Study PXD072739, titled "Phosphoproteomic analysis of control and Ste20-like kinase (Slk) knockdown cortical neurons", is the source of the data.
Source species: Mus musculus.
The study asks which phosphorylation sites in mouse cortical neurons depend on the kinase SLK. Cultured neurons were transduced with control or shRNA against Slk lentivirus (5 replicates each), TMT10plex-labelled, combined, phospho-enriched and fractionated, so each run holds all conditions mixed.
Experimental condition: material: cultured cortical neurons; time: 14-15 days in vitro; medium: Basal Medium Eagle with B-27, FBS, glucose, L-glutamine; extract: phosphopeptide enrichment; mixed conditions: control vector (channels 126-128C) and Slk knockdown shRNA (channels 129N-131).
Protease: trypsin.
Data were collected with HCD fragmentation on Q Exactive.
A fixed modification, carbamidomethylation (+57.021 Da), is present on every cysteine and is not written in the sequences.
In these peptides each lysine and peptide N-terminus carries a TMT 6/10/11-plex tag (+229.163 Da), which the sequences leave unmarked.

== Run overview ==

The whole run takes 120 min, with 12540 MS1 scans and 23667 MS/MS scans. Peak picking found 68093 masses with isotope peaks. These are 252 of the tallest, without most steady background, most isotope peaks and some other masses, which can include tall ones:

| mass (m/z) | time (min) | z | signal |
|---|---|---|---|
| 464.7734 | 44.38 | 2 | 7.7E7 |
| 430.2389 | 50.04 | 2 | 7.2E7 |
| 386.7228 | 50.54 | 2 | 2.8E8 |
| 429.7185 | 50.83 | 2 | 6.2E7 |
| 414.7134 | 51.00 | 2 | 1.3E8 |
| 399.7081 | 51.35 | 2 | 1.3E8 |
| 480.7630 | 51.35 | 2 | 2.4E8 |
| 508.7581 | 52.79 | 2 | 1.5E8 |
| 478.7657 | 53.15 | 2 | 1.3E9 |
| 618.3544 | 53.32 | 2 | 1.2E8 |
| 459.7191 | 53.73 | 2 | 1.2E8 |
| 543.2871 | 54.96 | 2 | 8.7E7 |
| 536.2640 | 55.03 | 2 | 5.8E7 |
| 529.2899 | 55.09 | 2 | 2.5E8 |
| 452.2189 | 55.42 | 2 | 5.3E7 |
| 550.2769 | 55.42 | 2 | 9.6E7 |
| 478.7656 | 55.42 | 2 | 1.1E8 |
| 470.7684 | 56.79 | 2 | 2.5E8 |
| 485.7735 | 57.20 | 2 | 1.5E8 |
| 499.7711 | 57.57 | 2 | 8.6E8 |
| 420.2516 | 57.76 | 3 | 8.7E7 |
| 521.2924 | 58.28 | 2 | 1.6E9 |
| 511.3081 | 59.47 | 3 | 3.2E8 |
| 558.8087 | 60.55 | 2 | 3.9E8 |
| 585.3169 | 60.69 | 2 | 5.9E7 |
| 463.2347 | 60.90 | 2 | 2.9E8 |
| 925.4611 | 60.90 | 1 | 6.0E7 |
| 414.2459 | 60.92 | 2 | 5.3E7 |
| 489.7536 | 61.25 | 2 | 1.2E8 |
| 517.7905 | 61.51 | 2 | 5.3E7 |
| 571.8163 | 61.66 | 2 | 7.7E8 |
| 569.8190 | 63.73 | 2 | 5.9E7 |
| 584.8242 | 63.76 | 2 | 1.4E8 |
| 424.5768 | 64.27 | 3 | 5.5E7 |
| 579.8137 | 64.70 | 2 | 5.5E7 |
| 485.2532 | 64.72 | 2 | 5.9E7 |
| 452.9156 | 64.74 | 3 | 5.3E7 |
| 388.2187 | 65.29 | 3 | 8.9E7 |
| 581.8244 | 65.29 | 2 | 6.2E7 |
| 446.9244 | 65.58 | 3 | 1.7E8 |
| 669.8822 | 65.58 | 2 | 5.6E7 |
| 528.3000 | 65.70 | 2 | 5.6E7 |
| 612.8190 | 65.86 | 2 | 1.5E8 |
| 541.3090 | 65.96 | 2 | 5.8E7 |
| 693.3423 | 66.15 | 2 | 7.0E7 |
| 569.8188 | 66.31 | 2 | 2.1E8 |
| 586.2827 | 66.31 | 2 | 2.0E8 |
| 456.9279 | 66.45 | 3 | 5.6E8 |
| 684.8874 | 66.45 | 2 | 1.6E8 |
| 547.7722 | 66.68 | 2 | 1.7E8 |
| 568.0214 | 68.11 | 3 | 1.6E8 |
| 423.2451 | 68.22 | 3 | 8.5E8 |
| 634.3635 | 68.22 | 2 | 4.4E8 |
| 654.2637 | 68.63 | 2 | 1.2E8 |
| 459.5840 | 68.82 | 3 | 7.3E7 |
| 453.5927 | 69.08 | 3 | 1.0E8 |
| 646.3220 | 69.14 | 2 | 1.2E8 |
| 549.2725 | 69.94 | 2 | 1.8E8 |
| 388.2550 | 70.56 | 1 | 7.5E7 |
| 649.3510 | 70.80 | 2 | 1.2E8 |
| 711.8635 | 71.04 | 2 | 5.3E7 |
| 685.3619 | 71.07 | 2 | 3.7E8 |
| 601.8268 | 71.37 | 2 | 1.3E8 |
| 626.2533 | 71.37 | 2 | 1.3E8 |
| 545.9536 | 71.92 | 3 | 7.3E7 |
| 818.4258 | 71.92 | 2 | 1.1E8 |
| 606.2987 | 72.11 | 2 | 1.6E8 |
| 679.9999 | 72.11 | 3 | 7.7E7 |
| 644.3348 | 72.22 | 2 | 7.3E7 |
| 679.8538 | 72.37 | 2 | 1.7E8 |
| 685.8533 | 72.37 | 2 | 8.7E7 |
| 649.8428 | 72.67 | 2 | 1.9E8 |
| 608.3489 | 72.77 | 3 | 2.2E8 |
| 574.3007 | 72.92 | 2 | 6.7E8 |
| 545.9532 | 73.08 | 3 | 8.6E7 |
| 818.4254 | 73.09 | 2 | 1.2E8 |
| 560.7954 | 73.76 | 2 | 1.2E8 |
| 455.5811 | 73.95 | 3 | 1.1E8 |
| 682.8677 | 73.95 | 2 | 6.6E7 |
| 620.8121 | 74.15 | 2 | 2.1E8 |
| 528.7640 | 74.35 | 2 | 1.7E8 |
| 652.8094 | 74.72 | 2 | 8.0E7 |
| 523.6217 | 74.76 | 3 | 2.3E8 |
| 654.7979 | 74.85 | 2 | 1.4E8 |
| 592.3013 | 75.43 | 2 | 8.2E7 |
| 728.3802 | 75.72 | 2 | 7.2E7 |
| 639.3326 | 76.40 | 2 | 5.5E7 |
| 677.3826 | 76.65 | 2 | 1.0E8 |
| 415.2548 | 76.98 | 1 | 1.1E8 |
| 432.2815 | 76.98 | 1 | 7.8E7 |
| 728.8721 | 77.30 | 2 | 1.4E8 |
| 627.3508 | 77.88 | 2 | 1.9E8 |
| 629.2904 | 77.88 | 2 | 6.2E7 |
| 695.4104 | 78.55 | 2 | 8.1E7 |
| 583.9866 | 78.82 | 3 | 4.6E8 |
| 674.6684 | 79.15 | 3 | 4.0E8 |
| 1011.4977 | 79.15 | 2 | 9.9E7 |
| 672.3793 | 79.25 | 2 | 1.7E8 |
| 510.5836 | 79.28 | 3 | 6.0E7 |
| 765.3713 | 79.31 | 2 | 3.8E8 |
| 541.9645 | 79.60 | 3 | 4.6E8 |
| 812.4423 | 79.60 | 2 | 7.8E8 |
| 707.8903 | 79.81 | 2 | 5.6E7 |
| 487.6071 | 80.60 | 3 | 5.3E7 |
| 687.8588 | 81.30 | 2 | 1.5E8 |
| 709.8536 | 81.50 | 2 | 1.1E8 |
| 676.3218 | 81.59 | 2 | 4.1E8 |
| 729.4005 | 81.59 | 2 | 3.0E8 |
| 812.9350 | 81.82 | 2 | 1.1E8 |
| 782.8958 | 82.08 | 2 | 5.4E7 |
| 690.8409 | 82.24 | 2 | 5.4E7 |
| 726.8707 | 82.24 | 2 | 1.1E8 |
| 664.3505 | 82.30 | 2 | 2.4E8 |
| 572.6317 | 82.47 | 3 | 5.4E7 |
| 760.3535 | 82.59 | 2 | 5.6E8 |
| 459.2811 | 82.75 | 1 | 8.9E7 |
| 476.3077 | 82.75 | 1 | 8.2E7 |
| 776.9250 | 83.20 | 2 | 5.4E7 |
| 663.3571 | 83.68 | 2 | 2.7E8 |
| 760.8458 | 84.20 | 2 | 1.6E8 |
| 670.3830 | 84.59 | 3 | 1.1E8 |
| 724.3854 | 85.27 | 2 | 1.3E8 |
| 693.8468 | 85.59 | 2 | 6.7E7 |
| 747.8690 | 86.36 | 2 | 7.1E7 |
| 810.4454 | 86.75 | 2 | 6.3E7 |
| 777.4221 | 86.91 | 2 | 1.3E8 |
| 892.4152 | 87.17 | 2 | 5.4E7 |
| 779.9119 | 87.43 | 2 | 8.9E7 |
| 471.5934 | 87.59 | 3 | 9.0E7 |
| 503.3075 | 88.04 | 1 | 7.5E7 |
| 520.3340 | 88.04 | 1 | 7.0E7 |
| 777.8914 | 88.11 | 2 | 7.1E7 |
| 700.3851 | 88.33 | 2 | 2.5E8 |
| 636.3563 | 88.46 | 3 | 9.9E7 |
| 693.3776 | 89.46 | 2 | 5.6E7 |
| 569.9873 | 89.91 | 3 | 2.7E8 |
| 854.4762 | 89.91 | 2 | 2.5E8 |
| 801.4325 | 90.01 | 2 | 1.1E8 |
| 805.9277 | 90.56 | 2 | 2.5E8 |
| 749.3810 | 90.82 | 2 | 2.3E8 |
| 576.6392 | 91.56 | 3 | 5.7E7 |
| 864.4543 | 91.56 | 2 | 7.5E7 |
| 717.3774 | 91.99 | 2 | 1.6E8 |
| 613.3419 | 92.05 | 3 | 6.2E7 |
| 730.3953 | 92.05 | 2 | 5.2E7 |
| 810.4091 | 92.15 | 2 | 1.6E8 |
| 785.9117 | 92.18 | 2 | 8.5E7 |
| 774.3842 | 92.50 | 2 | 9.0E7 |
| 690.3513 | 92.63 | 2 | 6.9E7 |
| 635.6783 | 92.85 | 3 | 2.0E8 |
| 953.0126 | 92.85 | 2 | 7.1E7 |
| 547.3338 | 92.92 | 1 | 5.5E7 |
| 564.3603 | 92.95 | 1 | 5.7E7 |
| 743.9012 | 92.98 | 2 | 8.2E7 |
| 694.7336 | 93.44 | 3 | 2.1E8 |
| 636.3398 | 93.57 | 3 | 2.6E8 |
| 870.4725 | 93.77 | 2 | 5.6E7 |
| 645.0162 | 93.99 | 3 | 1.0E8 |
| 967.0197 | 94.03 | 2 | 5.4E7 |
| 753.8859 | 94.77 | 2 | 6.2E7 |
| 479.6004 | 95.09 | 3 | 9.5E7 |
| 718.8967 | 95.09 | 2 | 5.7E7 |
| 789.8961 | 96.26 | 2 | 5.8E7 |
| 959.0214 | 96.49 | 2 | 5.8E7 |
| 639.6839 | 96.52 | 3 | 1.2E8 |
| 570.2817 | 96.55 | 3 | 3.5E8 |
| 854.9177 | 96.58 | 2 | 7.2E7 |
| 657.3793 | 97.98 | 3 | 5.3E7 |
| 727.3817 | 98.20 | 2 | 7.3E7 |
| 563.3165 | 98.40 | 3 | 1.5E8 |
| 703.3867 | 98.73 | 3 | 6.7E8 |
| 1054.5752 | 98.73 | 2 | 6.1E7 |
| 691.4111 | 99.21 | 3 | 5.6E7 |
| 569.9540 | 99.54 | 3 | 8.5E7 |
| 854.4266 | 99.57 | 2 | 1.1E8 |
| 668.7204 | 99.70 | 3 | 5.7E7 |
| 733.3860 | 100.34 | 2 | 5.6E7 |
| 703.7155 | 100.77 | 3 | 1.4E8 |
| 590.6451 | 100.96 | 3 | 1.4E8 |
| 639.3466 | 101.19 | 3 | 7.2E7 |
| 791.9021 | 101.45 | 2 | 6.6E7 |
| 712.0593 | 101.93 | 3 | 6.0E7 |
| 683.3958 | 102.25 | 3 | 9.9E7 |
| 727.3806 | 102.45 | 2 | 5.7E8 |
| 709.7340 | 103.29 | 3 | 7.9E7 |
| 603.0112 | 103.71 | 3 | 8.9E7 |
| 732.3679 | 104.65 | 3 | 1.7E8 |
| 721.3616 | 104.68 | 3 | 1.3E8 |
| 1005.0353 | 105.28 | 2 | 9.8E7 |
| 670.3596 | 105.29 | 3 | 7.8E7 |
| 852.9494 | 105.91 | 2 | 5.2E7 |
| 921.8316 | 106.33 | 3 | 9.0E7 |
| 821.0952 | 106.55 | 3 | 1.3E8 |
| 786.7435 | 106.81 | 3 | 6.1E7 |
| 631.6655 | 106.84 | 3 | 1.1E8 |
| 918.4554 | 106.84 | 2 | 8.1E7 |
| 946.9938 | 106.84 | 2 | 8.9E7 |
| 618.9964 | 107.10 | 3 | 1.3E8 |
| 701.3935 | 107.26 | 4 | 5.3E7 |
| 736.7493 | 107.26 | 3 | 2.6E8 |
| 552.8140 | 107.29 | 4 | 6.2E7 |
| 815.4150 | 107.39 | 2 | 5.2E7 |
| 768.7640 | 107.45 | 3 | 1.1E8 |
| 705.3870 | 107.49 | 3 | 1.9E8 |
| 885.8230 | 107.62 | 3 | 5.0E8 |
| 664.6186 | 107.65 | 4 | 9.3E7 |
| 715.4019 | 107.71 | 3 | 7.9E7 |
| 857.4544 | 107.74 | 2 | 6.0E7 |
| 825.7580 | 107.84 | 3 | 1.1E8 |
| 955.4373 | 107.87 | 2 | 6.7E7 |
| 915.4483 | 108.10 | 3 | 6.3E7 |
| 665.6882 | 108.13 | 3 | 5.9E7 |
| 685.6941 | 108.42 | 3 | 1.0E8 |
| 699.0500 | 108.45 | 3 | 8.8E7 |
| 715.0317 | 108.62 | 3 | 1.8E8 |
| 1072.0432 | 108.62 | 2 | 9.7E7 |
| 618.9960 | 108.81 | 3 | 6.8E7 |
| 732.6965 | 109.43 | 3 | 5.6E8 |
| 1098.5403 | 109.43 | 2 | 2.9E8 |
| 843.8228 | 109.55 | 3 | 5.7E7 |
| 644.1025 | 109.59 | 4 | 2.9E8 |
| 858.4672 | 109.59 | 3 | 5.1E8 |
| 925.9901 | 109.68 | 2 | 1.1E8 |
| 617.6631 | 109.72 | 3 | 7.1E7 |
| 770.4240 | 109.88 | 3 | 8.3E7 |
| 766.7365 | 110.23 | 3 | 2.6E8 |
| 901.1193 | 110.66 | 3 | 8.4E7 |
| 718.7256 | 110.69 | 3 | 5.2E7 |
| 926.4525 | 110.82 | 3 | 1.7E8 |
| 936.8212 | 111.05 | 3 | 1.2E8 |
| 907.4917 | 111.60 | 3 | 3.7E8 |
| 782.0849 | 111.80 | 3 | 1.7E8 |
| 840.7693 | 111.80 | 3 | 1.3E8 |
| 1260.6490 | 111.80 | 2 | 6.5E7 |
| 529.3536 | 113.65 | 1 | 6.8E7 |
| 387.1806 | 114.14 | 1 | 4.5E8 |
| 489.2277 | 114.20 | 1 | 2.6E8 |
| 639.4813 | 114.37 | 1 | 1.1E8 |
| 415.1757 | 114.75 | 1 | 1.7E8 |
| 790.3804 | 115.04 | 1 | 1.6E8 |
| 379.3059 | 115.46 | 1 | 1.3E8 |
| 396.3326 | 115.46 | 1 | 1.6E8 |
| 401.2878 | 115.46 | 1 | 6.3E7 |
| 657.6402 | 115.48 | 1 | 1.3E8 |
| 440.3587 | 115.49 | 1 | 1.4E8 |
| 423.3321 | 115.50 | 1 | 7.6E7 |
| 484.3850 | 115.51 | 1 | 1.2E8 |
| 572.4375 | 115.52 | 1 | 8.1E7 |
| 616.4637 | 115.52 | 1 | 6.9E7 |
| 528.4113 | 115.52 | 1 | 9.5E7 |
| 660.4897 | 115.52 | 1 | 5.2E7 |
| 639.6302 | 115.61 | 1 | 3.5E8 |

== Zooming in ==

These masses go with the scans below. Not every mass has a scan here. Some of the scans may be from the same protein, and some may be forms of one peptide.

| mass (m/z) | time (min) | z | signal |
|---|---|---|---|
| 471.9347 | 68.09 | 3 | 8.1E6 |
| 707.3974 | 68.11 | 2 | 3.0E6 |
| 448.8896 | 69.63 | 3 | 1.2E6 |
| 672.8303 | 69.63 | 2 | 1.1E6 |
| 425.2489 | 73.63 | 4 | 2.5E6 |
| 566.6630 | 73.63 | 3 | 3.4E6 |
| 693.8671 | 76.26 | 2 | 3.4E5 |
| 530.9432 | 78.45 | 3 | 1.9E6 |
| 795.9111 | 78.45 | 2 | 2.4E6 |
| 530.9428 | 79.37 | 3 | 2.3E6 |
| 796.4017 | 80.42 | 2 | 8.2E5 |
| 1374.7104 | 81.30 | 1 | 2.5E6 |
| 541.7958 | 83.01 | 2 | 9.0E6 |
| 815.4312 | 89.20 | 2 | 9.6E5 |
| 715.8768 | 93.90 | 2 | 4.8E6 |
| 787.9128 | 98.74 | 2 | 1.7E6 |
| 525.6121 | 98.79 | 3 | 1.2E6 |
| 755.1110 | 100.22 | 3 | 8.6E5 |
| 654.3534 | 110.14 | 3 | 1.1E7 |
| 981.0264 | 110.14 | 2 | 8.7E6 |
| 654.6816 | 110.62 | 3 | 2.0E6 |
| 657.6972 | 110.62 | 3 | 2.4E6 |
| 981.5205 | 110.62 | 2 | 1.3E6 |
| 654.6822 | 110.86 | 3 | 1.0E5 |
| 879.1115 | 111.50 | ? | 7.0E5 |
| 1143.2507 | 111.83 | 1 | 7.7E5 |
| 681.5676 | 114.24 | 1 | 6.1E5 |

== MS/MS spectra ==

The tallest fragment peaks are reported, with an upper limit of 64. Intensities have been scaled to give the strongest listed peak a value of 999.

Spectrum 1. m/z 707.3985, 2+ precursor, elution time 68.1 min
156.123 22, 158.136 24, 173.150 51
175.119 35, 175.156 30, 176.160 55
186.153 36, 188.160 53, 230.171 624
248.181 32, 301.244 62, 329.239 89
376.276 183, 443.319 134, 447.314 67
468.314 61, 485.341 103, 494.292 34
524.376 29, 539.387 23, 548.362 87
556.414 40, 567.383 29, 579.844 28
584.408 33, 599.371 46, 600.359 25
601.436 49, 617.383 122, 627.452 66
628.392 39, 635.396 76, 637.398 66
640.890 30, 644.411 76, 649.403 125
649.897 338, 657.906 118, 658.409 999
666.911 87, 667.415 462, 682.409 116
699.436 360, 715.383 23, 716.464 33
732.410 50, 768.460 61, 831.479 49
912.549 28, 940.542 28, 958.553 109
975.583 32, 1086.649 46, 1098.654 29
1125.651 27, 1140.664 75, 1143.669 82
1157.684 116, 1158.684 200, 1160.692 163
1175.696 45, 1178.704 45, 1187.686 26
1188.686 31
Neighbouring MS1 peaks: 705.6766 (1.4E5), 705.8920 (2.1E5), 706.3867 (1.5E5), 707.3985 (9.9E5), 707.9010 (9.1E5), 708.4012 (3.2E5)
Fragment annotation: 376.276: y1 | 447.314: y2 | 548.362: y3 | 329.239: b1 | 485.341: b2 | 584.408: b3 | 699.436: b4 | 617.383: y4-H3PO4 | 732.410: y5-H3PO4 | 831.479: y6-H3PO4 | 494.292: y7-H3PO4²⁺ | 468.314: b2-NH3 | 567.383: b3-NH3 | 682.409: b4-NH3 | 768.460: b5-H3PO4 | 940.542: b7-H3PO4 | 301.244: a1 | 556.414: a3 | 658.409: precursor-H3PO4²⁺ | 230.171: cleaved tag
First choice: VRVDS(ph)TAK, probability 0.98
Source protein: T-complex protein 1 subunit beta (Cct2, P80314)

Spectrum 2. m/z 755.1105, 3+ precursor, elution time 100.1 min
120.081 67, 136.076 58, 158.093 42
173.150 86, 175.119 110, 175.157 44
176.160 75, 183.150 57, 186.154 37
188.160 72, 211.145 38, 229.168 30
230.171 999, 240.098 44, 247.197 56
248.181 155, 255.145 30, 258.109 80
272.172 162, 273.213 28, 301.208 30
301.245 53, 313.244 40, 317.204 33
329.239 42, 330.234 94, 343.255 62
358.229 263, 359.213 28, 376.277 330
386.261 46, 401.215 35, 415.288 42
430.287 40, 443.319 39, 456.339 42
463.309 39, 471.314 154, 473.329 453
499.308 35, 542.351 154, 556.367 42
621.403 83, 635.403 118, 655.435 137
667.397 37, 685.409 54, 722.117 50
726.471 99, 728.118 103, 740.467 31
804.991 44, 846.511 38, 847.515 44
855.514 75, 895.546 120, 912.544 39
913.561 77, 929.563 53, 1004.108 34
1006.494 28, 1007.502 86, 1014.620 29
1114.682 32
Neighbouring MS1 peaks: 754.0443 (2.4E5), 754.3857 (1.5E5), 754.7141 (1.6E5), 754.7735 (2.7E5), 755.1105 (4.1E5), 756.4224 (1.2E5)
Fragment annotation: 376.277: y1 | 473.329: y2 | 358.229: b1 | 471.314: b2 | 542.351: b3 | 655.435: b4 | 726.471: b5 | 855.514: b6 | 912.544: b7 | 635.403: b8²⁺ | 740.467: b10²⁺ | 804.991: b11²⁺ | 556.367: y3-H3PO4 | 685.409: y4-H3PO4 | 895.546: y6-H3PO4 | 847.515: y12-H3PO4²⁺ | 846.511: b12-H3PO4²⁺ | 330.234: a1 | 443.319: a2 | 722.117: precursor-H3PO4³⁺ | 183.150: int(PI-CO) | 211.145: int(PI) | 240.098: int(AEG-H2O) | 258.109: int(AEG) | 415.288: int(GK) | 230.171: cleaved tag
First choice: QLALAEGKPIET(ph)PK as its M+1 isotope, probability 0.99
Source protein: Methionine--tRNA ligase, cytoplasmic (Mars1, Q68FL6)

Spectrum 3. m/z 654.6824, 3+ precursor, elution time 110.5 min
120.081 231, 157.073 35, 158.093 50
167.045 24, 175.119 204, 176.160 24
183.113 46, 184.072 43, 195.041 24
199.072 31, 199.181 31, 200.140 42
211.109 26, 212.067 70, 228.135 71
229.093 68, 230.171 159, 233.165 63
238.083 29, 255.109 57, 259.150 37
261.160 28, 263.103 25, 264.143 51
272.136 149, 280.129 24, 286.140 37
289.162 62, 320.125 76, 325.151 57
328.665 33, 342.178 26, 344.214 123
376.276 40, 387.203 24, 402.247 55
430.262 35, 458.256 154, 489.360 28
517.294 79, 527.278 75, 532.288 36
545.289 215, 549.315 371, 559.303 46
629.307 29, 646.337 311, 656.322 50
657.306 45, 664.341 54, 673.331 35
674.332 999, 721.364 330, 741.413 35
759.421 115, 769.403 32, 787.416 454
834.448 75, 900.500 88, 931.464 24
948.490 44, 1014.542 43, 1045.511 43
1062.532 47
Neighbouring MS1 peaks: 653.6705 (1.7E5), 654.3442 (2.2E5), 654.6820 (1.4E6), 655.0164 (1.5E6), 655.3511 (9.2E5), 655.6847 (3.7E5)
Fragment annotation: 175.119: y1 | 289.162: y2 | 402.247: y3 | 549.315: y4 | 664.341: y5 | 721.364: y6 | 834.448: y7 | 948.490: y8 | 1062.532: y9 | 344.214: b1 | 458.256: b2 | 545.289: b3 | 674.332: b4 | 787.416: b5 | 900.500: b6 | 1014.542: b7 | 158.093: y1-NH3 | 272.136: y2-NH3 | 532.288: y4-NH3 | 931.464: y8-NH3 | 1045.511: y9-NH3 | 527.278: b3-H2O | 656.322: b4-H2O | 657.306: b4-NH3 | 769.403: b5-H2O | 430.262: a2 | 517.294: a3 | 646.337: a4 | 759.421: a5 | 200.140: int(LN-CO) | 228.135: int(LN) | 229.093: int(NN) | 233.165: int(FI-CO) | 261.160: int(FI) | 263.103: int(N(deam)F) | 286.140: int(LGN(deam)) | 320.125: int(GN(deam)F) | 342.178: int(LNN) | 120.081: Imm-F | 230.171: cleaved tag
First choice: NNSELLNNLGN(deam)FINR, probability 0.99
Source protein: Methionine--tRNA ligase, cytoplasmic (Mars1, Q68FL6)

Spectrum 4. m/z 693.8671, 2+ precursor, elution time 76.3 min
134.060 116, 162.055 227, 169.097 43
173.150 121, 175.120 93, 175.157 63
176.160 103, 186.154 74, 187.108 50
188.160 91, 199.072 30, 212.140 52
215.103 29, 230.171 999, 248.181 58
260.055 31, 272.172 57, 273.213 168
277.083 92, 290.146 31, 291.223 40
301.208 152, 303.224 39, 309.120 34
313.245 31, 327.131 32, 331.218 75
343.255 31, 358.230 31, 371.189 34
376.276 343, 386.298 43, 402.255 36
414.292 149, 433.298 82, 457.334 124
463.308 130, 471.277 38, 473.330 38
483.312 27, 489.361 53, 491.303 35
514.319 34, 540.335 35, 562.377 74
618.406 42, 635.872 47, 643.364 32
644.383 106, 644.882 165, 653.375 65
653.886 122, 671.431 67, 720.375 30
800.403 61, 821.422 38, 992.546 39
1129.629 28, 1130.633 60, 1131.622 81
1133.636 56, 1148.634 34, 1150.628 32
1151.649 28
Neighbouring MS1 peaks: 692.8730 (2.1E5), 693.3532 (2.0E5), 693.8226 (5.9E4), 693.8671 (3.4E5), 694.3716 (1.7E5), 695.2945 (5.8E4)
Fragment annotation: 376.276: y1 | 489.361: y2 | 618.406: y3 | 331.218: b1 | 402.255: b2 | 471.277: b3-H3PO4 | 800.403: b6-H3PO4 | 303.224: a1 | 644.882: precursor-H3PO4²⁺ | 230.171: cleaved tag
First choice: TAS(ph)AEEIK, probability 0.80
Source protein: Phospholipase A-2-activating protein (Plaa, P27612), if the peptide is right

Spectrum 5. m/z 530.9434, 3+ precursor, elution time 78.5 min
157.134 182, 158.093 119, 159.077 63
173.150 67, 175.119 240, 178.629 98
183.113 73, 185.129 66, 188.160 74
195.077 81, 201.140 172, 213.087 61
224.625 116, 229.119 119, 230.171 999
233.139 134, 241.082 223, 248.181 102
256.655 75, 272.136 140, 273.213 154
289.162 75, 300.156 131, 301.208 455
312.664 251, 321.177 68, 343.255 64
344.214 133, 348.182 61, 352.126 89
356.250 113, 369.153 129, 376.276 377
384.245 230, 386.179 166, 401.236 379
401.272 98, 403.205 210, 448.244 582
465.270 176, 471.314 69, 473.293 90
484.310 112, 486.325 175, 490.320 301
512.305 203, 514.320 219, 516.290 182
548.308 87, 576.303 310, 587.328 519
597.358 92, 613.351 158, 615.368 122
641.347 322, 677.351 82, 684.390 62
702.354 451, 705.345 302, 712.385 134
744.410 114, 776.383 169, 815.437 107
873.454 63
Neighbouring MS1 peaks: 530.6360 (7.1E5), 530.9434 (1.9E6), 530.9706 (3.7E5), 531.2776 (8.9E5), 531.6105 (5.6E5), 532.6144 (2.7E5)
Fragment annotation: 175.119: y1 | 289.162: y2 | 403.205: y3 | 516.290: y4 | 587.328: y5 | 702.354: y6 | 815.437: y7 | 301.208: b1 | 448.244: b2 | 576.303: b3 | 705.345: b4 | 776.383: b5 | 158.093: y1-NH3 | 272.136: y2-NH3 | 386.179: y3-NH3 | 384.245: b2-CH4SO | 512.305: b3-CH4SO | 641.347: b4-CH4SO | 712.385: b5-CH4SO | 273.213: a1 | 548.308: a3 | 677.351: a4 | 300.156: int(AID) | 230.171: cleaved tag
First choice: AM(ox)QEAIDAINNR, probability 0.99
Source protein: Kinesin-like protein KIF21B (Kif21b, Q9QXL1)

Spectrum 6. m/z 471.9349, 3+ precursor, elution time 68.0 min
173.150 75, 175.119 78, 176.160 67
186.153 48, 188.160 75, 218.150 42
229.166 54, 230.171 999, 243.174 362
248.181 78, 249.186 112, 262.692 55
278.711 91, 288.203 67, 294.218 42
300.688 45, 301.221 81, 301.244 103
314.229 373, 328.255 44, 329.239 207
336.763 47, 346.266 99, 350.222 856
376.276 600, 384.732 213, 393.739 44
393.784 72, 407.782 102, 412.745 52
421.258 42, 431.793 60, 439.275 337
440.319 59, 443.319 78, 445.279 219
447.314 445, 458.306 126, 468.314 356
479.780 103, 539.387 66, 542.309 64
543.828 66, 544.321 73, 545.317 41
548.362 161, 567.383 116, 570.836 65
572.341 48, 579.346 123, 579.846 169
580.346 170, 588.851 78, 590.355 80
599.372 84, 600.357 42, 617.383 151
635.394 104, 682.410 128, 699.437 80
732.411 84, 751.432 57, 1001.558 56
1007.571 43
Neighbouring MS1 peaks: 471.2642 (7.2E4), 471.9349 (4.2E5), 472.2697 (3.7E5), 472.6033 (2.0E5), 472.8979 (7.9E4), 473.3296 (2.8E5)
The same neutral mass as scan 1, at another charge and at about the same time. Recurring here: that scan's b1, b4, y1, y2 and y3.
Fragment annotation: 376.276: y1 | 447.314: y2 | 548.362: y3 | 329.239: b1 | 243.174: b2²⁺ | 699.437: b4 | 350.222: b4²⁺ | 617.383: y4-H3PO4 | 732.411: y5-H3PO4 | 468.314: b2-NH3 | 567.383: b3-NH3 | 682.410: b4-NH3 | 384.732: b5-H3PO4²⁺ | 301.244: a1 | 439.275: precursor-H3PO4³⁺ | 230.171: cleaved tag
First choice: VRVDS(ph)TAK, probability 0.98
Source protein: T-complex protein 1 subunit beta (Cct2, P80314)

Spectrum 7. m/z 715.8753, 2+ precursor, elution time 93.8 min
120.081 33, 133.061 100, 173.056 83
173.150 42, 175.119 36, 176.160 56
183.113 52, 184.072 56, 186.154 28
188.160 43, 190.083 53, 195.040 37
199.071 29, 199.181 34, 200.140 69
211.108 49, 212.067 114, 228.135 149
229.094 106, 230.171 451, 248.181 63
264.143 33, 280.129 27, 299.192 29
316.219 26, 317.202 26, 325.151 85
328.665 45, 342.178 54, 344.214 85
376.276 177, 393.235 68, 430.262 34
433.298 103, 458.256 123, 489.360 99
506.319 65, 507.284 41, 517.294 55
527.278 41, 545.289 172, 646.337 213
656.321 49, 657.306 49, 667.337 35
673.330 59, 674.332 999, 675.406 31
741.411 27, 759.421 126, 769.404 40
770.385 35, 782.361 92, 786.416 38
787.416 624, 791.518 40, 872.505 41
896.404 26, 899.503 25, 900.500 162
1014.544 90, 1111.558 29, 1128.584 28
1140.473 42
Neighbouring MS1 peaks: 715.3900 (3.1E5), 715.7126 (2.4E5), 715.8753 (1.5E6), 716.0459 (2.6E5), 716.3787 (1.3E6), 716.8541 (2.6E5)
Compared with scan 3, the neutral mass is about 531.29 Da lighter. The peaks in common include that scan's b1, b2, b3, b4, b5, b6 and b7.
Fragment annotation: 133.061: y1 | 190.083: y2 | 344.214: b1 | 458.256: b2 | 545.289: b3 | 674.332: b4 | 787.416: b5 | 900.500: b6 | 1014.544: b7 | 1128.584: b8 | 173.056: y2-NH3 | 527.278: b3-H2O | 656.321: b4-H2O | 657.306: b4-NH3 | 769.404: b5-H2O | 770.385: b5-NH3 | 1111.558: b8-NH3 | 316.219: a1 | 430.262: a2 | 517.294: a3 | 646.337: a4 | 759.421: a5 | 872.505: a6 | 200.140: int(LN-CO) | 228.135: int(LN) | 229.094: int(NN) | 342.178: int(LNN) | 230.171: cleaved tag
First choice: NNSELLNNLGN, probability 0.99
Source protein: Methionine--tRNA ligase, cytoplasmic (Mars1, Q68FL6)

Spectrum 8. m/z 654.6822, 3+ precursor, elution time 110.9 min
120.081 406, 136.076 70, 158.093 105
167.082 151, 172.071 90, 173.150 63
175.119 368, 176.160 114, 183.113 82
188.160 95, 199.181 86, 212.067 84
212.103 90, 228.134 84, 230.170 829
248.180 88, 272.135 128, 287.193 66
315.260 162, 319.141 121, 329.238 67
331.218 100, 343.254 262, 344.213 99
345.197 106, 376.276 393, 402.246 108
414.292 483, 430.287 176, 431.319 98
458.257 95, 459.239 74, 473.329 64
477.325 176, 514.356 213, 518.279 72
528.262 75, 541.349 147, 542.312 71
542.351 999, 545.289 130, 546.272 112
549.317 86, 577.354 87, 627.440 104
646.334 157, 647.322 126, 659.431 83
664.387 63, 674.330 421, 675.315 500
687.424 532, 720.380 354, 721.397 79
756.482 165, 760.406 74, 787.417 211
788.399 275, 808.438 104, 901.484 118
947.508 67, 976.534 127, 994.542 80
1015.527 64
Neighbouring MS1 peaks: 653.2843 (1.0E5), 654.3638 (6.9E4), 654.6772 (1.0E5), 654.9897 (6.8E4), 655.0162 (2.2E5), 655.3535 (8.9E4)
The same precursor as scan 3 and at about the same time. A modification may sit on another residue here, which would move the fragments between the two sites. Shared peaks include scan 3's y1, y3 and y4.
Fragment annotation: 175.119: y1 | 402.246: y3 | 549.317: y4 | 720.380: y6 | 947.508: y8 | 345.197: b1 | 459.239: b2 | 546.272: b3 | 675.315: b4 | 788.399: b5 | 901.484: b6 | 1015.527: b7 | 158.093: y1-NH3 | 272.135: y2-NH3 | 646.334: y5-NH3 | 528.262: b3-H2O | 518.279: a3 | 647.322: a4 | 760.406: a5 | 319.141: int(GNF) | 120.081: Imm-F | 230.170: cleaved tag
First choice: N(deam)NSELLNNLGNFINR, probability 0.65 / NN(deam)SELLNNLGNFINR, probability 0.25
Source protein: Methionine--tRNA ligase, cytoplasmic (Mars1, Q68FL6)

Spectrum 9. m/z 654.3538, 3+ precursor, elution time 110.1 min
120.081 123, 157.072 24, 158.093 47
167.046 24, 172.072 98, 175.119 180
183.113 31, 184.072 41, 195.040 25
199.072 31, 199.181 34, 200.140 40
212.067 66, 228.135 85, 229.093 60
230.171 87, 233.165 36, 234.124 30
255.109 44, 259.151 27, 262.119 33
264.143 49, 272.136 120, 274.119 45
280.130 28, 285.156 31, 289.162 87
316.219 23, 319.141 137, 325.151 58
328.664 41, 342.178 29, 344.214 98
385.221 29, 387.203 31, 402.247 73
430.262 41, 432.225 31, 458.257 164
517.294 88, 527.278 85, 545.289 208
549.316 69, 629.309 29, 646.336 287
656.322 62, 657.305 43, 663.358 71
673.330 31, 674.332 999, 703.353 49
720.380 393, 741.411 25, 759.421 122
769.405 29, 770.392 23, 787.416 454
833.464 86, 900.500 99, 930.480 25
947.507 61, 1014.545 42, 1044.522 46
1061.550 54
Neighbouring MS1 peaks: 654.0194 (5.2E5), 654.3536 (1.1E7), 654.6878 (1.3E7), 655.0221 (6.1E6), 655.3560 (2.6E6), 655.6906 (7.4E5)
Relative to scan 3, this peptide measures about 0.99 Da lighter. The peaks in common include that scan's b4, b5, b6, b7, y1, y2, y3 and y4. Moved by the same mass: scan 3's y5 to 663.358, y6 to 720.380, y7 to 833.464, y8 to 947.507, y9 to 1061.550.
Fragment annotation: 175.119: y1 | 289.162: y2 | 402.247: y3 | 549.316: y4 | 663.358: y5 | 720.380: y6 | 833.464: y7 | 947.507: y8 | 1061.550: y9 | 344.214: b1 | 458.257: b2 | 545.289: b3 | 674.332: b4 | 787.416: b5 | 900.500: b6 | 1014.545: b7 | 158.093: y1-NH3 | 272.136: y2-NH3 | 385.221: y3-NH3 | 646.336: y5-NH3 | 703.353: y6-NH3 | 930.480: y8-NH3 | 1044.522: y9-NH3 | 527.278: b3-H2O | 656.322: b4-H2O | 657.305: b4-NH3 | 769.405: b5-H2O | 770.392: b5-NH3 | 316.219: a1 | 430.262: a2 | 517.294: a3 | 759.421: a5 | 172.072: int(GN) | 200.140: int(LN-CO) | 228.135: int(LN) | 229.093: int(NN) | 234.124: int(NF-CO) | 262.119: int(NF) | 285.156: int(NLG) | 319.141: int(GNF) | 342.178: int(LNN) | 432.225: int(LGNF) | 120.081: Imm-F | 230.171: cleaved tag
First choice: NNSELLNNLGNFINR, probability 0.99
Source protein: Methionine--tRNA ligase, cytoplasmic (Mars1, Q68FL6)

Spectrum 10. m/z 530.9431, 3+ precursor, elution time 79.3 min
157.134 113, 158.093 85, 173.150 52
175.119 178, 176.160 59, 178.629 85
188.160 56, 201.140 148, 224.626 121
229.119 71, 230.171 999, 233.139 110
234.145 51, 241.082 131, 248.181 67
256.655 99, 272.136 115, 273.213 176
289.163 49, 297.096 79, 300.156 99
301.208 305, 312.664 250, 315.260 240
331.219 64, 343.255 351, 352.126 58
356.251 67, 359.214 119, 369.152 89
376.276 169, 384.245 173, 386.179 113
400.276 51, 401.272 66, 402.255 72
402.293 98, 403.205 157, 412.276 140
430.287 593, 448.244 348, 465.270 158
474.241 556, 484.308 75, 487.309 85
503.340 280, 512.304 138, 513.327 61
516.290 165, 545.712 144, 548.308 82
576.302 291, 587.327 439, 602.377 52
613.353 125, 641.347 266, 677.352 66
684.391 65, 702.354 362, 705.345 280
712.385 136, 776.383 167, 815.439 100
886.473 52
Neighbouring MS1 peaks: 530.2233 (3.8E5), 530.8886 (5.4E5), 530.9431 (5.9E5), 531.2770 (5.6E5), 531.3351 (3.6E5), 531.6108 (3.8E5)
Same precursor as scan 5. Recurring here: scan 5's b5, y1, y2, y3, y4, y5, y6 and y7.
Fragment annotation: 175.119: y1 | 289.163: y2 | 403.205: y3 | 516.290: y4 | 587.327: y5 | 702.354: y6 | 815.439: y7 | 886.473: y8 | 301.208: b1 | 448.244: b2 | 576.302: b3 | 705.345: b4 | 776.383: b5 | 158.093: y1-NH3 | 272.136: y2-NH3 | 386.179: y3-NH3 | 384.245: b2-CH4SO | 512.304: b3-CH4SO | 641.347: b4-CH4SO | 712.385: b5-CH4SO | 273.213: a1 | 548.308: a3 | 677.352: a4 | 300.156: int(AID) | 230.171: cleaved tag
First choice: AM(ox)QEAIDAINNR, probability 0.99
Source protein: Kinesin-like protein KIF21B (Kif21b, Q9QXL1)

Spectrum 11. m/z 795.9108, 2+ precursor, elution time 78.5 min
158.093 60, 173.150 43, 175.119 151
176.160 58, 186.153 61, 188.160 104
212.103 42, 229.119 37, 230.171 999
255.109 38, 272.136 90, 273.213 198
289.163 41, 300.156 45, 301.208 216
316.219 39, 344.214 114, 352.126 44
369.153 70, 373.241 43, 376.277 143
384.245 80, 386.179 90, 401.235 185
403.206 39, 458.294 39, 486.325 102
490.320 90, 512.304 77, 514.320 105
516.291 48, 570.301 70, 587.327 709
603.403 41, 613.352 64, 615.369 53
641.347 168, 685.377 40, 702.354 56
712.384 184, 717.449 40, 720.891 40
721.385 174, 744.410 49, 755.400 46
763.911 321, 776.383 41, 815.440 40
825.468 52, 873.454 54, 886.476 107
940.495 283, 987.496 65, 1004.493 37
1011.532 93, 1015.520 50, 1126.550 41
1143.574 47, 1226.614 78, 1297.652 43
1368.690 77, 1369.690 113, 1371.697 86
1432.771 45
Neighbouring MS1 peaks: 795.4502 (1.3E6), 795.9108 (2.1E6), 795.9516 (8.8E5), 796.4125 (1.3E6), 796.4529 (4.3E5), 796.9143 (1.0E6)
The same neutral mass as scan 10, in a different charge state. The peaks in common include scan 10's y1, y2, y3, y4, y5, y6, y7 and y8.
Fragment annotation: 175.119: y1 | 289.163: y2 | 403.206: y3 | 516.291: y4 | 587.327: y5 | 702.354: y6 | 815.440: y7 | 886.476: y8 | 1015.520: y9 | 1143.574: y10 | 301.208: b1 | 776.383: b5 | 1004.493: b7 | 158.093: y1-NH3 | 272.136: y2-NH3 | 386.179: y3-NH3 | 570.301: y5-NH3 | 1126.550: y10-NH3 | 1226.614: y11-CH4SO | 384.245: b2-CH4SO | 512.304: b3-CH4SO | 641.347: b4-CH4SO | 712.384: b5-CH4SO | 825.468: b6-CH4SO | 940.495: b7-CH4SO | 1011.532: b8-CH4SO | 273.213: a1 | 763.911: precursor-CH4SO²⁺ | 300.156: int(AID) | 230.171: cleaved tag
First choice: AM(ox)QEAIDAINNR, probability 0.99
Source protein: Kinesin-like protein KIF21B (Kif21b, Q9QXL1)
Likely also present: NGITEENLNK/2 at m/z 795.45, with 376.277: y1 | 401.235: b2 | 490.320: y2 | 514.320: b3 | 603.403: y3 | 615.369: b4 | 717.449: y4 | 744.410: b5 | 873.454: b6 | 987.496: b7

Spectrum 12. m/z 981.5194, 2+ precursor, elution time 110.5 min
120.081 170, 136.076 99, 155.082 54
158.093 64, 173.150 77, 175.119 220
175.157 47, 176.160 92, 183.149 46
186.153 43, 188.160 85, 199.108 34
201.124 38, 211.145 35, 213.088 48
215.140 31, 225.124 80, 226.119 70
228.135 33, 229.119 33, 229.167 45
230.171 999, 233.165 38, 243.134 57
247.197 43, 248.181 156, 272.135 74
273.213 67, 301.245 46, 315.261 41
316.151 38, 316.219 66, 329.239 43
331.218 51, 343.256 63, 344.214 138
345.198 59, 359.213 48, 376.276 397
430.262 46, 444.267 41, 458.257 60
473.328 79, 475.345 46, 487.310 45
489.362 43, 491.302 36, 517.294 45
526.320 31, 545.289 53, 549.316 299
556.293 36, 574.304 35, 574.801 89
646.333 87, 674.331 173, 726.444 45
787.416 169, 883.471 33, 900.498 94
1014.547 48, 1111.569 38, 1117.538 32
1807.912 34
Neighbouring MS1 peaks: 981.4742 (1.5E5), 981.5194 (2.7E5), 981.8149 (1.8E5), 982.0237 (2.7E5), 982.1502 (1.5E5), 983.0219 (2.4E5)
The same neutral mass as scan 3, at another charge and at about the same time. Shared peaks include that scan's b2, b3, b4, b5, b6, b7, y1 and y4.
Fragment annotation: 175.119: y1 | 549.316: y4 | 344.214: b1 | 458.257: b2 | 545.289: b3 | 674.331: b4 | 787.416: b5 | 900.498: b6 | 1014.547: b7 | 158.093: y1-NH3 | 272.135: y2-NH3 | 883.471: b6-NH3 | 1111.569: b8-NH3 | 316.219: a1 | 430.262: a2 | 517.294: a3 | 646.333: a4 | 120.081: Imm-F | 230.171: cleaved tag
First choice: NNSELLNNLGN(deam)FINR, probability 0.70 / NNSELLNN(deam)LGNFINR, probability 0.15 / NNSELLNNLGNFINR as its M+1 isotope, probability 0.10
Source protein: Methionine--tRNA ligase, cytoplasmic (Mars1, Q68FL6)

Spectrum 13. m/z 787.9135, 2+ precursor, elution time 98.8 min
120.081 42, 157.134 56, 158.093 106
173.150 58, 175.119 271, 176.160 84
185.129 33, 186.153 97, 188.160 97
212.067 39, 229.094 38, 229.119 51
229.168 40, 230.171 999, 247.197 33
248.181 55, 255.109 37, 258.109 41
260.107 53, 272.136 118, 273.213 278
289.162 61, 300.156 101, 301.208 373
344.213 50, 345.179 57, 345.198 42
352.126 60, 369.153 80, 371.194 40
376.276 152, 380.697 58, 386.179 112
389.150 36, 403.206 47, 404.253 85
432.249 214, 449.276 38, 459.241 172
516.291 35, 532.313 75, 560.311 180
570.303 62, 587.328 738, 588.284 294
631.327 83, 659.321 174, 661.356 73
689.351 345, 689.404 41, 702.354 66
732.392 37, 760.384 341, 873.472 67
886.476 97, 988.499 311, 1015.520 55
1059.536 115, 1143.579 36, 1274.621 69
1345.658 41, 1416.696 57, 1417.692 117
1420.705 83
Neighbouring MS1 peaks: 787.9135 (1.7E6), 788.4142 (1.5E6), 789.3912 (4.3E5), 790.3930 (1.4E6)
Compared with scan 11, the neutral mass is about 15.99 Da lighter. The peaks in common include scan 11's y2, y3, y4, y5, y6, y8, y9 and y10. Shifted by that mass: that scan's b5 to 760.384, b7 to 988.499.
Fragment annotation: 175.119: y1 | 289.162: y2 | 403.206: y3 | 516.291: y4 | 587.328: y5 | 702.354: y6 | 886.476: y8 | 1015.520: y9 | 1143.579: y10 | 1274.621: y11 | 301.208: b1 | 432.249: b2 | 560.311: b3 | 689.351: b4 | 760.384: b5 | 873.472: b6 | 988.499: b7 | 1059.536: b8 | 158.093: y1-NH3 | 272.136: y2-NH3 | 386.179: y3-NH3 | 570.303: y5-NH3 | 273.213: a1 | 404.253: a2 | 532.313: a3 | 661.356: a4 | 732.392: a5 | 157.134: int(AI-CO) | 185.129: int(AI) | 229.094: int(NN) | 229.119: int(ID) | 258.109: int(QE) | 260.107: int(MQ) | 300.156: int(AID) | 371.194: int(AIDA) | 389.150: int(MQE) | 230.171: cleaved tag
First choice: AMQEAIDAINNR, probability 0.99
Source protein: Kinesin-like protein KIF21B (Kif21b, Q9QXL1)

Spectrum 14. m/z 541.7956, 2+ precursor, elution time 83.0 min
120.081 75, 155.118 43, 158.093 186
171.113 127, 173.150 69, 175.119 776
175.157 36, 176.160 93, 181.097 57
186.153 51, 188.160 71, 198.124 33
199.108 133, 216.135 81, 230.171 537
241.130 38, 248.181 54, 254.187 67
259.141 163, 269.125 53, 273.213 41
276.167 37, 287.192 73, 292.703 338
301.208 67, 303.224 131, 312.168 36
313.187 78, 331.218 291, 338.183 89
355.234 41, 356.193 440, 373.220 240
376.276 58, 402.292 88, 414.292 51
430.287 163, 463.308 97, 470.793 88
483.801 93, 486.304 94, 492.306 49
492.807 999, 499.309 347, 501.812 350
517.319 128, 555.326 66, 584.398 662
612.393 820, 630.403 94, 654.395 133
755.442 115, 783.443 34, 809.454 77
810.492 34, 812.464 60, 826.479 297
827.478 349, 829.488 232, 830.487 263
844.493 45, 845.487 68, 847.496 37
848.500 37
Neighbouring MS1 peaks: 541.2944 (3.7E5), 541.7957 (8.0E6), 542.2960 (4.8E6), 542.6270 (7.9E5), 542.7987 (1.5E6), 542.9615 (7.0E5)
Fragment annotation: 175.119: y1 | 276.167: y2 | 373.220: y3 | 486.304: y4 | 331.218: b1 | 430.287: b2 | 158.093: y1-NH3 | 259.141: y2-NH3 | 356.193: y3-NH3 | 555.326: y5-H3PO4 | 654.395: y6-H3PO4 | 499.309: b3-H3PO4 | 612.393: b4-H3PO4 | 810.492: b6-H3PO4 | 303.224: a1 | 402.292: a2 | 492.807: precursor-H3PO4²⁺ | 171.113: int(PT-CO) | 181.097: int(PT-H2O) | 199.108: int(PT) | 230.171: cleaved tag
First choice: TVS(ph)LPTR, probability 0.98
Source protein: Kinesin-like protein KIF21B (Kif21b, Q9QXL1)

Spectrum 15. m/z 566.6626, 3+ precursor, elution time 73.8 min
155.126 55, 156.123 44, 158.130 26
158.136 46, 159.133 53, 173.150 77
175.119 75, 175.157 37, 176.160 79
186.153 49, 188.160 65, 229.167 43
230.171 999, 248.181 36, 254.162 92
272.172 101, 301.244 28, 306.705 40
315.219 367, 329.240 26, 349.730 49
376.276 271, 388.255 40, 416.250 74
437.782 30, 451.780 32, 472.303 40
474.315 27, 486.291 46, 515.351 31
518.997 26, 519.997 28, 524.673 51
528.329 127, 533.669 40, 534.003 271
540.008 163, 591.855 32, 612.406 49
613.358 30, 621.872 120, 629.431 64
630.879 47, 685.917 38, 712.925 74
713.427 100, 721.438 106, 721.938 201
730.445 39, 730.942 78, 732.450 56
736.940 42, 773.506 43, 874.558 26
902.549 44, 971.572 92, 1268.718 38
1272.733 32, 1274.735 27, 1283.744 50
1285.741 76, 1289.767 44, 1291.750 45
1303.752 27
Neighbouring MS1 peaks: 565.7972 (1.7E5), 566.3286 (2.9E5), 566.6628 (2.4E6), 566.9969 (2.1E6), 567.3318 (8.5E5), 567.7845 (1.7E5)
Fragment annotation: 376.276: y1 | 629.431: y3 | 315.219: y3²⁺ | 416.250: b1 | 773.506: b2 | 902.549: b3 | 451.780: b3²⁺ | 515.351: y2-NH3 | 612.406: y3-NH3 | 306.705: y3-NH3²⁺ | 349.730: y4-H3PO4²⁺ | 971.572: b4-H3PO4 | 486.291: b4-H3PO4²⁺ | 388.255: a1 | 874.558: a3 | 534.003: precursor-H3PO4³⁺ | 230.171: cleaved tag
First choice: WKES(ph)PRK, probability 0.95
Source protein: Ecotropic viral integration site 5 like (Evi5l, H3BKQ3)

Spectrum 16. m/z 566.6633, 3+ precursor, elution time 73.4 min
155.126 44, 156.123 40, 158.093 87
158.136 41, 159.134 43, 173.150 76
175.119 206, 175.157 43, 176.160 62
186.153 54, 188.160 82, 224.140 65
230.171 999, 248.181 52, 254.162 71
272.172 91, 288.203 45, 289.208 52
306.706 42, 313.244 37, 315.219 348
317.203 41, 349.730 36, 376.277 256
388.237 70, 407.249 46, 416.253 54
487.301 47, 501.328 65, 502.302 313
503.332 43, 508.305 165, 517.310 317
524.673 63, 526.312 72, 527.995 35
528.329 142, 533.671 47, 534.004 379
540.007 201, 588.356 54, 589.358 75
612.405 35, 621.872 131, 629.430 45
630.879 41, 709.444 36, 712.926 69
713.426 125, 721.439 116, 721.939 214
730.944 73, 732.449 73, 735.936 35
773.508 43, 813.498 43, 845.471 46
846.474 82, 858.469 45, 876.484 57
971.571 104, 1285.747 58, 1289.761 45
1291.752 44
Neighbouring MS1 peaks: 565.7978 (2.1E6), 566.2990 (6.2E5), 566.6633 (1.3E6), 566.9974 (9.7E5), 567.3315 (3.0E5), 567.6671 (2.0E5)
The same precursor as scan 15 and at about the same time. Recurring here: that scan's b1, b2, y1, y3 and y3²⁺.
Fragment annotation: 376.277: y1 | 629.430: y3 | 315.219: y3²⁺ | 416.253: b1 | 773.508: b2 | 612.405: y3-NH3 | 306.706: y3-NH3²⁺ | 349.730: y4-H3PO4²⁺ | 971.571: b4-H3PO4 | 534.004: precursor-H3PO4³⁺ | 230.171: cleaved tag
First choice: WKES(ph)PRK, probability 0.95
Source protein: Ecotropic viral integration site 5 like (Evi5l, H3BKQ3)

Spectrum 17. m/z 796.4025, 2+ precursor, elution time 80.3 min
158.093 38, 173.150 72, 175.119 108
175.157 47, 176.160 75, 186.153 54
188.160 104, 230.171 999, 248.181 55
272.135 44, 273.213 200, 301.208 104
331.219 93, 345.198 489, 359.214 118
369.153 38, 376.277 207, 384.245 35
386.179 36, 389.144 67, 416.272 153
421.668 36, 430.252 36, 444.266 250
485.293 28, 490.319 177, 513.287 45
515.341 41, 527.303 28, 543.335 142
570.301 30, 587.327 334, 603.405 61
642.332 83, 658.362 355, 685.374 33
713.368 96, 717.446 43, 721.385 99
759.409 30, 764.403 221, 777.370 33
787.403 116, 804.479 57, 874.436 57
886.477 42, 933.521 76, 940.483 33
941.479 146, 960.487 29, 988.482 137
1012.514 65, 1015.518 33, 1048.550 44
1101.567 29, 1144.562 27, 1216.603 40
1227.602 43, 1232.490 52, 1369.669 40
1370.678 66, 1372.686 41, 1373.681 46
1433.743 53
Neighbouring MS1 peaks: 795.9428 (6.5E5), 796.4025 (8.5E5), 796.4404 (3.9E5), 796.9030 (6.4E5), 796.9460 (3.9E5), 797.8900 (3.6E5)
Relative to scan 5, this peptide measures about 0.98 Da heavier. Shared peaks include that scan's b1, y1 and y5. Shifted by that mass: that scan's b5 to 777.370.
Fragment annotation: 175.119: y1 | 587.327: y5 | 886.477: y8 | 1015.518: y9 | 1144.562: y10 | 301.208: b1 | 777.370: b5 | 158.093: y1-NH3 | 272.135: y2-NH3 | 386.179: y3-NH3 | 570.301: y5-NH3 | 1227.602: y11-CH4SO | 384.245: b2-CH4SO | 513.287: b3-CH4SO | 642.332: b4-CH4SO | 713.368: b5-CH4SO | 941.479: b7-CH4SO | 1012.514: b8-CH4SO | 273.213: a1 | 764.403: precursor-CH4SO²⁺ | 787.403: precursor-H2O²⁺ | 230.171: cleaved tag
First choice: AM(ox)Q(deam)EAIDAINNR, probability 0.99
Source protein: Kinesin-like protein KIF21B (Kif21b, Q9QXL1)

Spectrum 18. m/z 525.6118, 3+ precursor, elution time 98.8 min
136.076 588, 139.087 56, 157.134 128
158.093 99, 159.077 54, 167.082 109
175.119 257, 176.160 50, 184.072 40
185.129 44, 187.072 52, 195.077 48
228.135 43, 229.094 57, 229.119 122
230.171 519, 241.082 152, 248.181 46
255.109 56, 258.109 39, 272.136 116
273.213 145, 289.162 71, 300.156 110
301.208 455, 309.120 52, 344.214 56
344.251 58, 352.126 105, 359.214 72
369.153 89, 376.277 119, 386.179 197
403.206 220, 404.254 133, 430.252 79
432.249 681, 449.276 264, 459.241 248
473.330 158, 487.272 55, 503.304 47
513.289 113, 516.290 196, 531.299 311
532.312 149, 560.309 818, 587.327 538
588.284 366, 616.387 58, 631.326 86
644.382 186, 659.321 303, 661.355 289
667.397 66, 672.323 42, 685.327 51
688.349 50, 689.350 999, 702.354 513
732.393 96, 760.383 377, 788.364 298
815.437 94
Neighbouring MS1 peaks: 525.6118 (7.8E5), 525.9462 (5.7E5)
The same neutral mass as scan 13, in a different charge state and at about the same time. The peaks in common include scan 13's b4, b5, y1, y2, y3, y4, y5 and y6.
Fragment annotation: 175.119: y1 | 289.162: y2 | 403.206: y3 | 516.290: y4 | 587.327: y5 | 702.354: y6 | 815.437: y7 | 301.208: b1 | 432.249: b2 | 560.309: b3 | 689.350: b4 | 760.383: b5 | 158.093: y1-NH3 | 272.136: y2-NH3 | 386.179: y3-NH3 | 685.327: y6-NH3 | 672.323: b4-NH3 | 273.213: a1 | 404.254: a2 | 532.312: a3 | 661.355: a4 | 732.393: a5 | 157.134: int(AI-CO) | 159.077: int(DA-CO) | 185.129: int(AI) | 187.072: int(DA) | 228.135: int(IN) | 229.094: int(NN) | 229.119: int(ID) | 258.109: int(QE) | 300.156: int(AID) | 230.171: cleaved tag
First choice: AMQEAIDAINNR, probability 0.99
Source protein: Kinesin-like protein KIF21B (Kif21b, Q9QXL1)

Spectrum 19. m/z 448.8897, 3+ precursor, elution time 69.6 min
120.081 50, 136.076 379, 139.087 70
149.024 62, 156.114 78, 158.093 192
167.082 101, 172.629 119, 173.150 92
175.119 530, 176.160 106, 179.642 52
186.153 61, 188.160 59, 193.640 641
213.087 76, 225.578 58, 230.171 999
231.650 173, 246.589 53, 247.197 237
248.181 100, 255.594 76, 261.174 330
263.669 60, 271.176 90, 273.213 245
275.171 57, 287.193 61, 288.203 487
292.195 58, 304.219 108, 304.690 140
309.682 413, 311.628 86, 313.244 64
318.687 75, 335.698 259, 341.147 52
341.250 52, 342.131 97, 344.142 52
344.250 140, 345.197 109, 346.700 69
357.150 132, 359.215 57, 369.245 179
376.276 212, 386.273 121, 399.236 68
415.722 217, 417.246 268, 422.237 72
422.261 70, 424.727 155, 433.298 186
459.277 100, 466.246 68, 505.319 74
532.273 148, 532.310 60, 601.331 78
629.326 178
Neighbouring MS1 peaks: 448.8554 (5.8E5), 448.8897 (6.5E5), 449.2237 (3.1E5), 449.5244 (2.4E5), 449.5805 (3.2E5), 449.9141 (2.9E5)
Fragment annotation: 175.119: y1 | 288.203: y2 | 417.246: y3 | 532.273: y4 | 629.326: y5 | 386.273: b1 | 193.640: b1²⁺ | 275.171: b2²⁺ | 158.093: y1-NH3 | 271.176: y2-NH3 | 399.236: y3-H2O | 532.310: b2-NH3 | 309.682: b3-H3PO4²⁺ | 415.722: b5-H3PO4²⁺ | 342.131: int(PDE) | 136.076: Imm-Y | 230.171: cleaved tag
First choice: RYS(ph)PDELR, probability 0.99
Source protein: PHD finger protein 10 (Phf10, Q9D8M7)

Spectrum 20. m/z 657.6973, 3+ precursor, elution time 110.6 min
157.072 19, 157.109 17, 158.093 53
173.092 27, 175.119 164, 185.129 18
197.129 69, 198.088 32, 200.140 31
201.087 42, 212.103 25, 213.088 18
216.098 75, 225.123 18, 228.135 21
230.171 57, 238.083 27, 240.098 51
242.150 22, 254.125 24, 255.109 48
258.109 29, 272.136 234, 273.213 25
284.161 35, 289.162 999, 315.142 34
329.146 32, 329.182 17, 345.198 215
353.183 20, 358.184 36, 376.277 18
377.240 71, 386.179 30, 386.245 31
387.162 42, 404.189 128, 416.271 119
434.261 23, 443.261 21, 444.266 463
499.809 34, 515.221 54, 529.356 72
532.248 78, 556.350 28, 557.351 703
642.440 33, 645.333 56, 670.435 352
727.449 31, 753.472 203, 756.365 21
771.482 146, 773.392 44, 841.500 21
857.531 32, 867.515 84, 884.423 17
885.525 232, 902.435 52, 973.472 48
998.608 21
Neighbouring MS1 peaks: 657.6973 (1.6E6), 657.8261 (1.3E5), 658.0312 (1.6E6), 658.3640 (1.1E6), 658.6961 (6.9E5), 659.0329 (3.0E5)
Fragment annotation: 175.119: y1 | 289.162: y2 | 404.189: y3 | 532.248: y4 | 645.333: y5 | 773.392: y6 | 902.435: y7 | 973.472: y8 | 345.198: b1 | 444.266: b2 | 557.351: b3 | 670.435: b4 | 771.482: b5 | 885.525: b6 | 998.608: b7 | 157.109: y1-H2O | 158.093: y1-NH3 | 272.136: y2-NH3 | 386.179: y3-H2O | 387.162: y3-NH3 | 515.221: y4-NH3 | 756.365: y6-NH3 | 884.423: y7-H2O | 753.472: b5-H2O | 867.515: b6-H2O | 416.271: a2 | 529.356: a3 | 642.440: a4 | 857.531: a6 | 173.092: int(AE-CO) | 185.129: int(LA) | 198.088: int(TN-H2O) | 200.140: int(NL-CO) | 201.087: int(AE) | 216.098: int(TN) | 228.135: int(NL) | 240.098: int(EQ-H2O) | 242.150: int(QL) | 258.109: int(EQ) | 329.146: int(AEQ) | 329.182: int(LTN) | 230.171: cleaved tag
First choice: DVILTNLAEQLQN(deam)NR, probability 0.98
Source protein: HECT domain E3 ubiquitin protein ligase 4 (Hectd4, E9Q2E4)

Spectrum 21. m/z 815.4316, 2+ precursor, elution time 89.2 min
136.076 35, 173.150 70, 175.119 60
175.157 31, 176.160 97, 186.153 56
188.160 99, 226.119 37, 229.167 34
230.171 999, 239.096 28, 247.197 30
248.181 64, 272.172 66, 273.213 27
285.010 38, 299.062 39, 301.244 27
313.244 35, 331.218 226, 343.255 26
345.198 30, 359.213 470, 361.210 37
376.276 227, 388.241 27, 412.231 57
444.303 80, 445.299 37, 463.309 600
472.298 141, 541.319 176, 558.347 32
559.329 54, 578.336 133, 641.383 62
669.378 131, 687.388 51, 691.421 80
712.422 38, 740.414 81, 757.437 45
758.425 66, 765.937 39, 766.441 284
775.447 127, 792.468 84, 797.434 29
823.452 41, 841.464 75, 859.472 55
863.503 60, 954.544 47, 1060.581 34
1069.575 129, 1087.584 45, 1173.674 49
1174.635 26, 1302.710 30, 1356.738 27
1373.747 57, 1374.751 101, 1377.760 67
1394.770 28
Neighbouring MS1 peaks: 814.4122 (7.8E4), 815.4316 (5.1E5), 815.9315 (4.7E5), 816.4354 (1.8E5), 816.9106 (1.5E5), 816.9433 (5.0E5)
Fragment annotation: 376.276: y1 | 463.309: y2 | 578.336: y3 | 691.421: y4 | 359.213: b1 | 472.298: b2 | 559.329: b3 | 687.388: b4 | 758.425: b5 | 445.299: y2-H2O | 1060.581: y8-H3PO4 | 1173.674: y9-H3PO4 | 541.319: b3-H2O | 669.378: b4-H2O | 740.414: b5-H2O | 841.464: b6-H3PO4 | 954.544: b7-H3PO4 | 1069.575: b8-H3PO4 | 331.218: a1 | 444.303: a2 | 766.441: precursor-H3PO4²⁺ | 230.171: cleaved tag
First choice: ELSQAT(ph)IDSK, probability 0.70 / ELS(ph)QATIDSK, probability 0.30
Source protein: Phospholipase A-2-activating protein (Plaa, P27612)

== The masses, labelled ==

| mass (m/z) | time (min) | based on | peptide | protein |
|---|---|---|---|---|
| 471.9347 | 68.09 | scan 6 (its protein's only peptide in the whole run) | VRVDS(ph)TAK | Cct2 (rests on one peptide) |
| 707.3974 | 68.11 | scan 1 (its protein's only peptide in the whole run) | VRVDS(ph)TAK | Cct2 (rests on one peptide) |
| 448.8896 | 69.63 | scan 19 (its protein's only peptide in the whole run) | RYS(ph)PDELR | Phf10 (rests on one peptide) |
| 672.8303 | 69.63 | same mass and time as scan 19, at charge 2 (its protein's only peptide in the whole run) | RYS(ph)PDELR | Phf10 (rests on one peptide) |
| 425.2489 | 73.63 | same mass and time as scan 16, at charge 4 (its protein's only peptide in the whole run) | WKES(ph)PRK | Evi5l (rests on one peptide) |
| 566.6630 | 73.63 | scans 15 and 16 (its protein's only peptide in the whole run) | WKES(ph)PRK | Evi5l (rests on one peptide) |
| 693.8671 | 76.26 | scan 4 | TAS(ph)AEEIK (uncertain) | Plaa, if the peptide is right |
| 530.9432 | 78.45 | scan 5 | AM(ox)QEAIDAINNR | Kif21b |
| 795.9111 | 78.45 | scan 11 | AM(ox)QEAIDAINNR | Kif21b |
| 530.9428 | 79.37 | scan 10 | AM(ox)QEAIDAINNR | Kif21b |
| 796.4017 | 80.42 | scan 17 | AM(ox)Q(deam)EAIDAINNR | Kif21b |
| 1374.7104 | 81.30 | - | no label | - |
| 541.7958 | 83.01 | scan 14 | TVS(ph)LPTR | Kif21b |
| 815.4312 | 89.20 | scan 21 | ELSQAT(ph)IDSK (site uncertain) | Plaa |
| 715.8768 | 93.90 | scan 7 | NNSELLNNLGN | Mars1 |
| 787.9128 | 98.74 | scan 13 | AMQEAIDAINNR | Kif21b |
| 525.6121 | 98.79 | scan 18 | AMQEAIDAINNR | Kif21b |
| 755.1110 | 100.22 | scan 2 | QLALAEGKPIET(ph)PK as its M+1 isotope | Mars1 |
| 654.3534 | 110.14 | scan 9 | NNSELLNNLGNFINR | Mars1 |
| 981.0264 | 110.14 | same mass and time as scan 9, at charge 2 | NNSELLNNLGNFINR | Mars1 |
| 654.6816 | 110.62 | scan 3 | NNSELLNNLGN(deam)FINR | Mars1 |
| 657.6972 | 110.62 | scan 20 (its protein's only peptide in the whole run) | DVILTNLAEQLQN(deam)NR | Hectd4 (rests on one peptide) |
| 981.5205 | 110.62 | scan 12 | NNSELLNNLGN(deam)FINR (modification uncertain) | Mars1 |
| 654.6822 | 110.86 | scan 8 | N(deam)NSELLNNLGNFINR (site uncertain) | Mars1 |
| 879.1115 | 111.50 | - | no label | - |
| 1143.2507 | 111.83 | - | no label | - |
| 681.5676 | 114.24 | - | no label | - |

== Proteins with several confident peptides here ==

- Scans 2, 3, 7, 8, 9 and 12: 3 peptides of Methionine--tRNA ligase, cytoplasmic (Mars1, Q68FL6). These scans cover residues 644-658 and 884-897 of its 902 residues.
- Scans 5, 10, 11, 13, 14, 17 and 18: 2 peptides of Kinesin-like protein KIF21B (Kif21b, Q9QXL1). These scans cover residues 441-452 and 1196-1202 of its 1668 residues.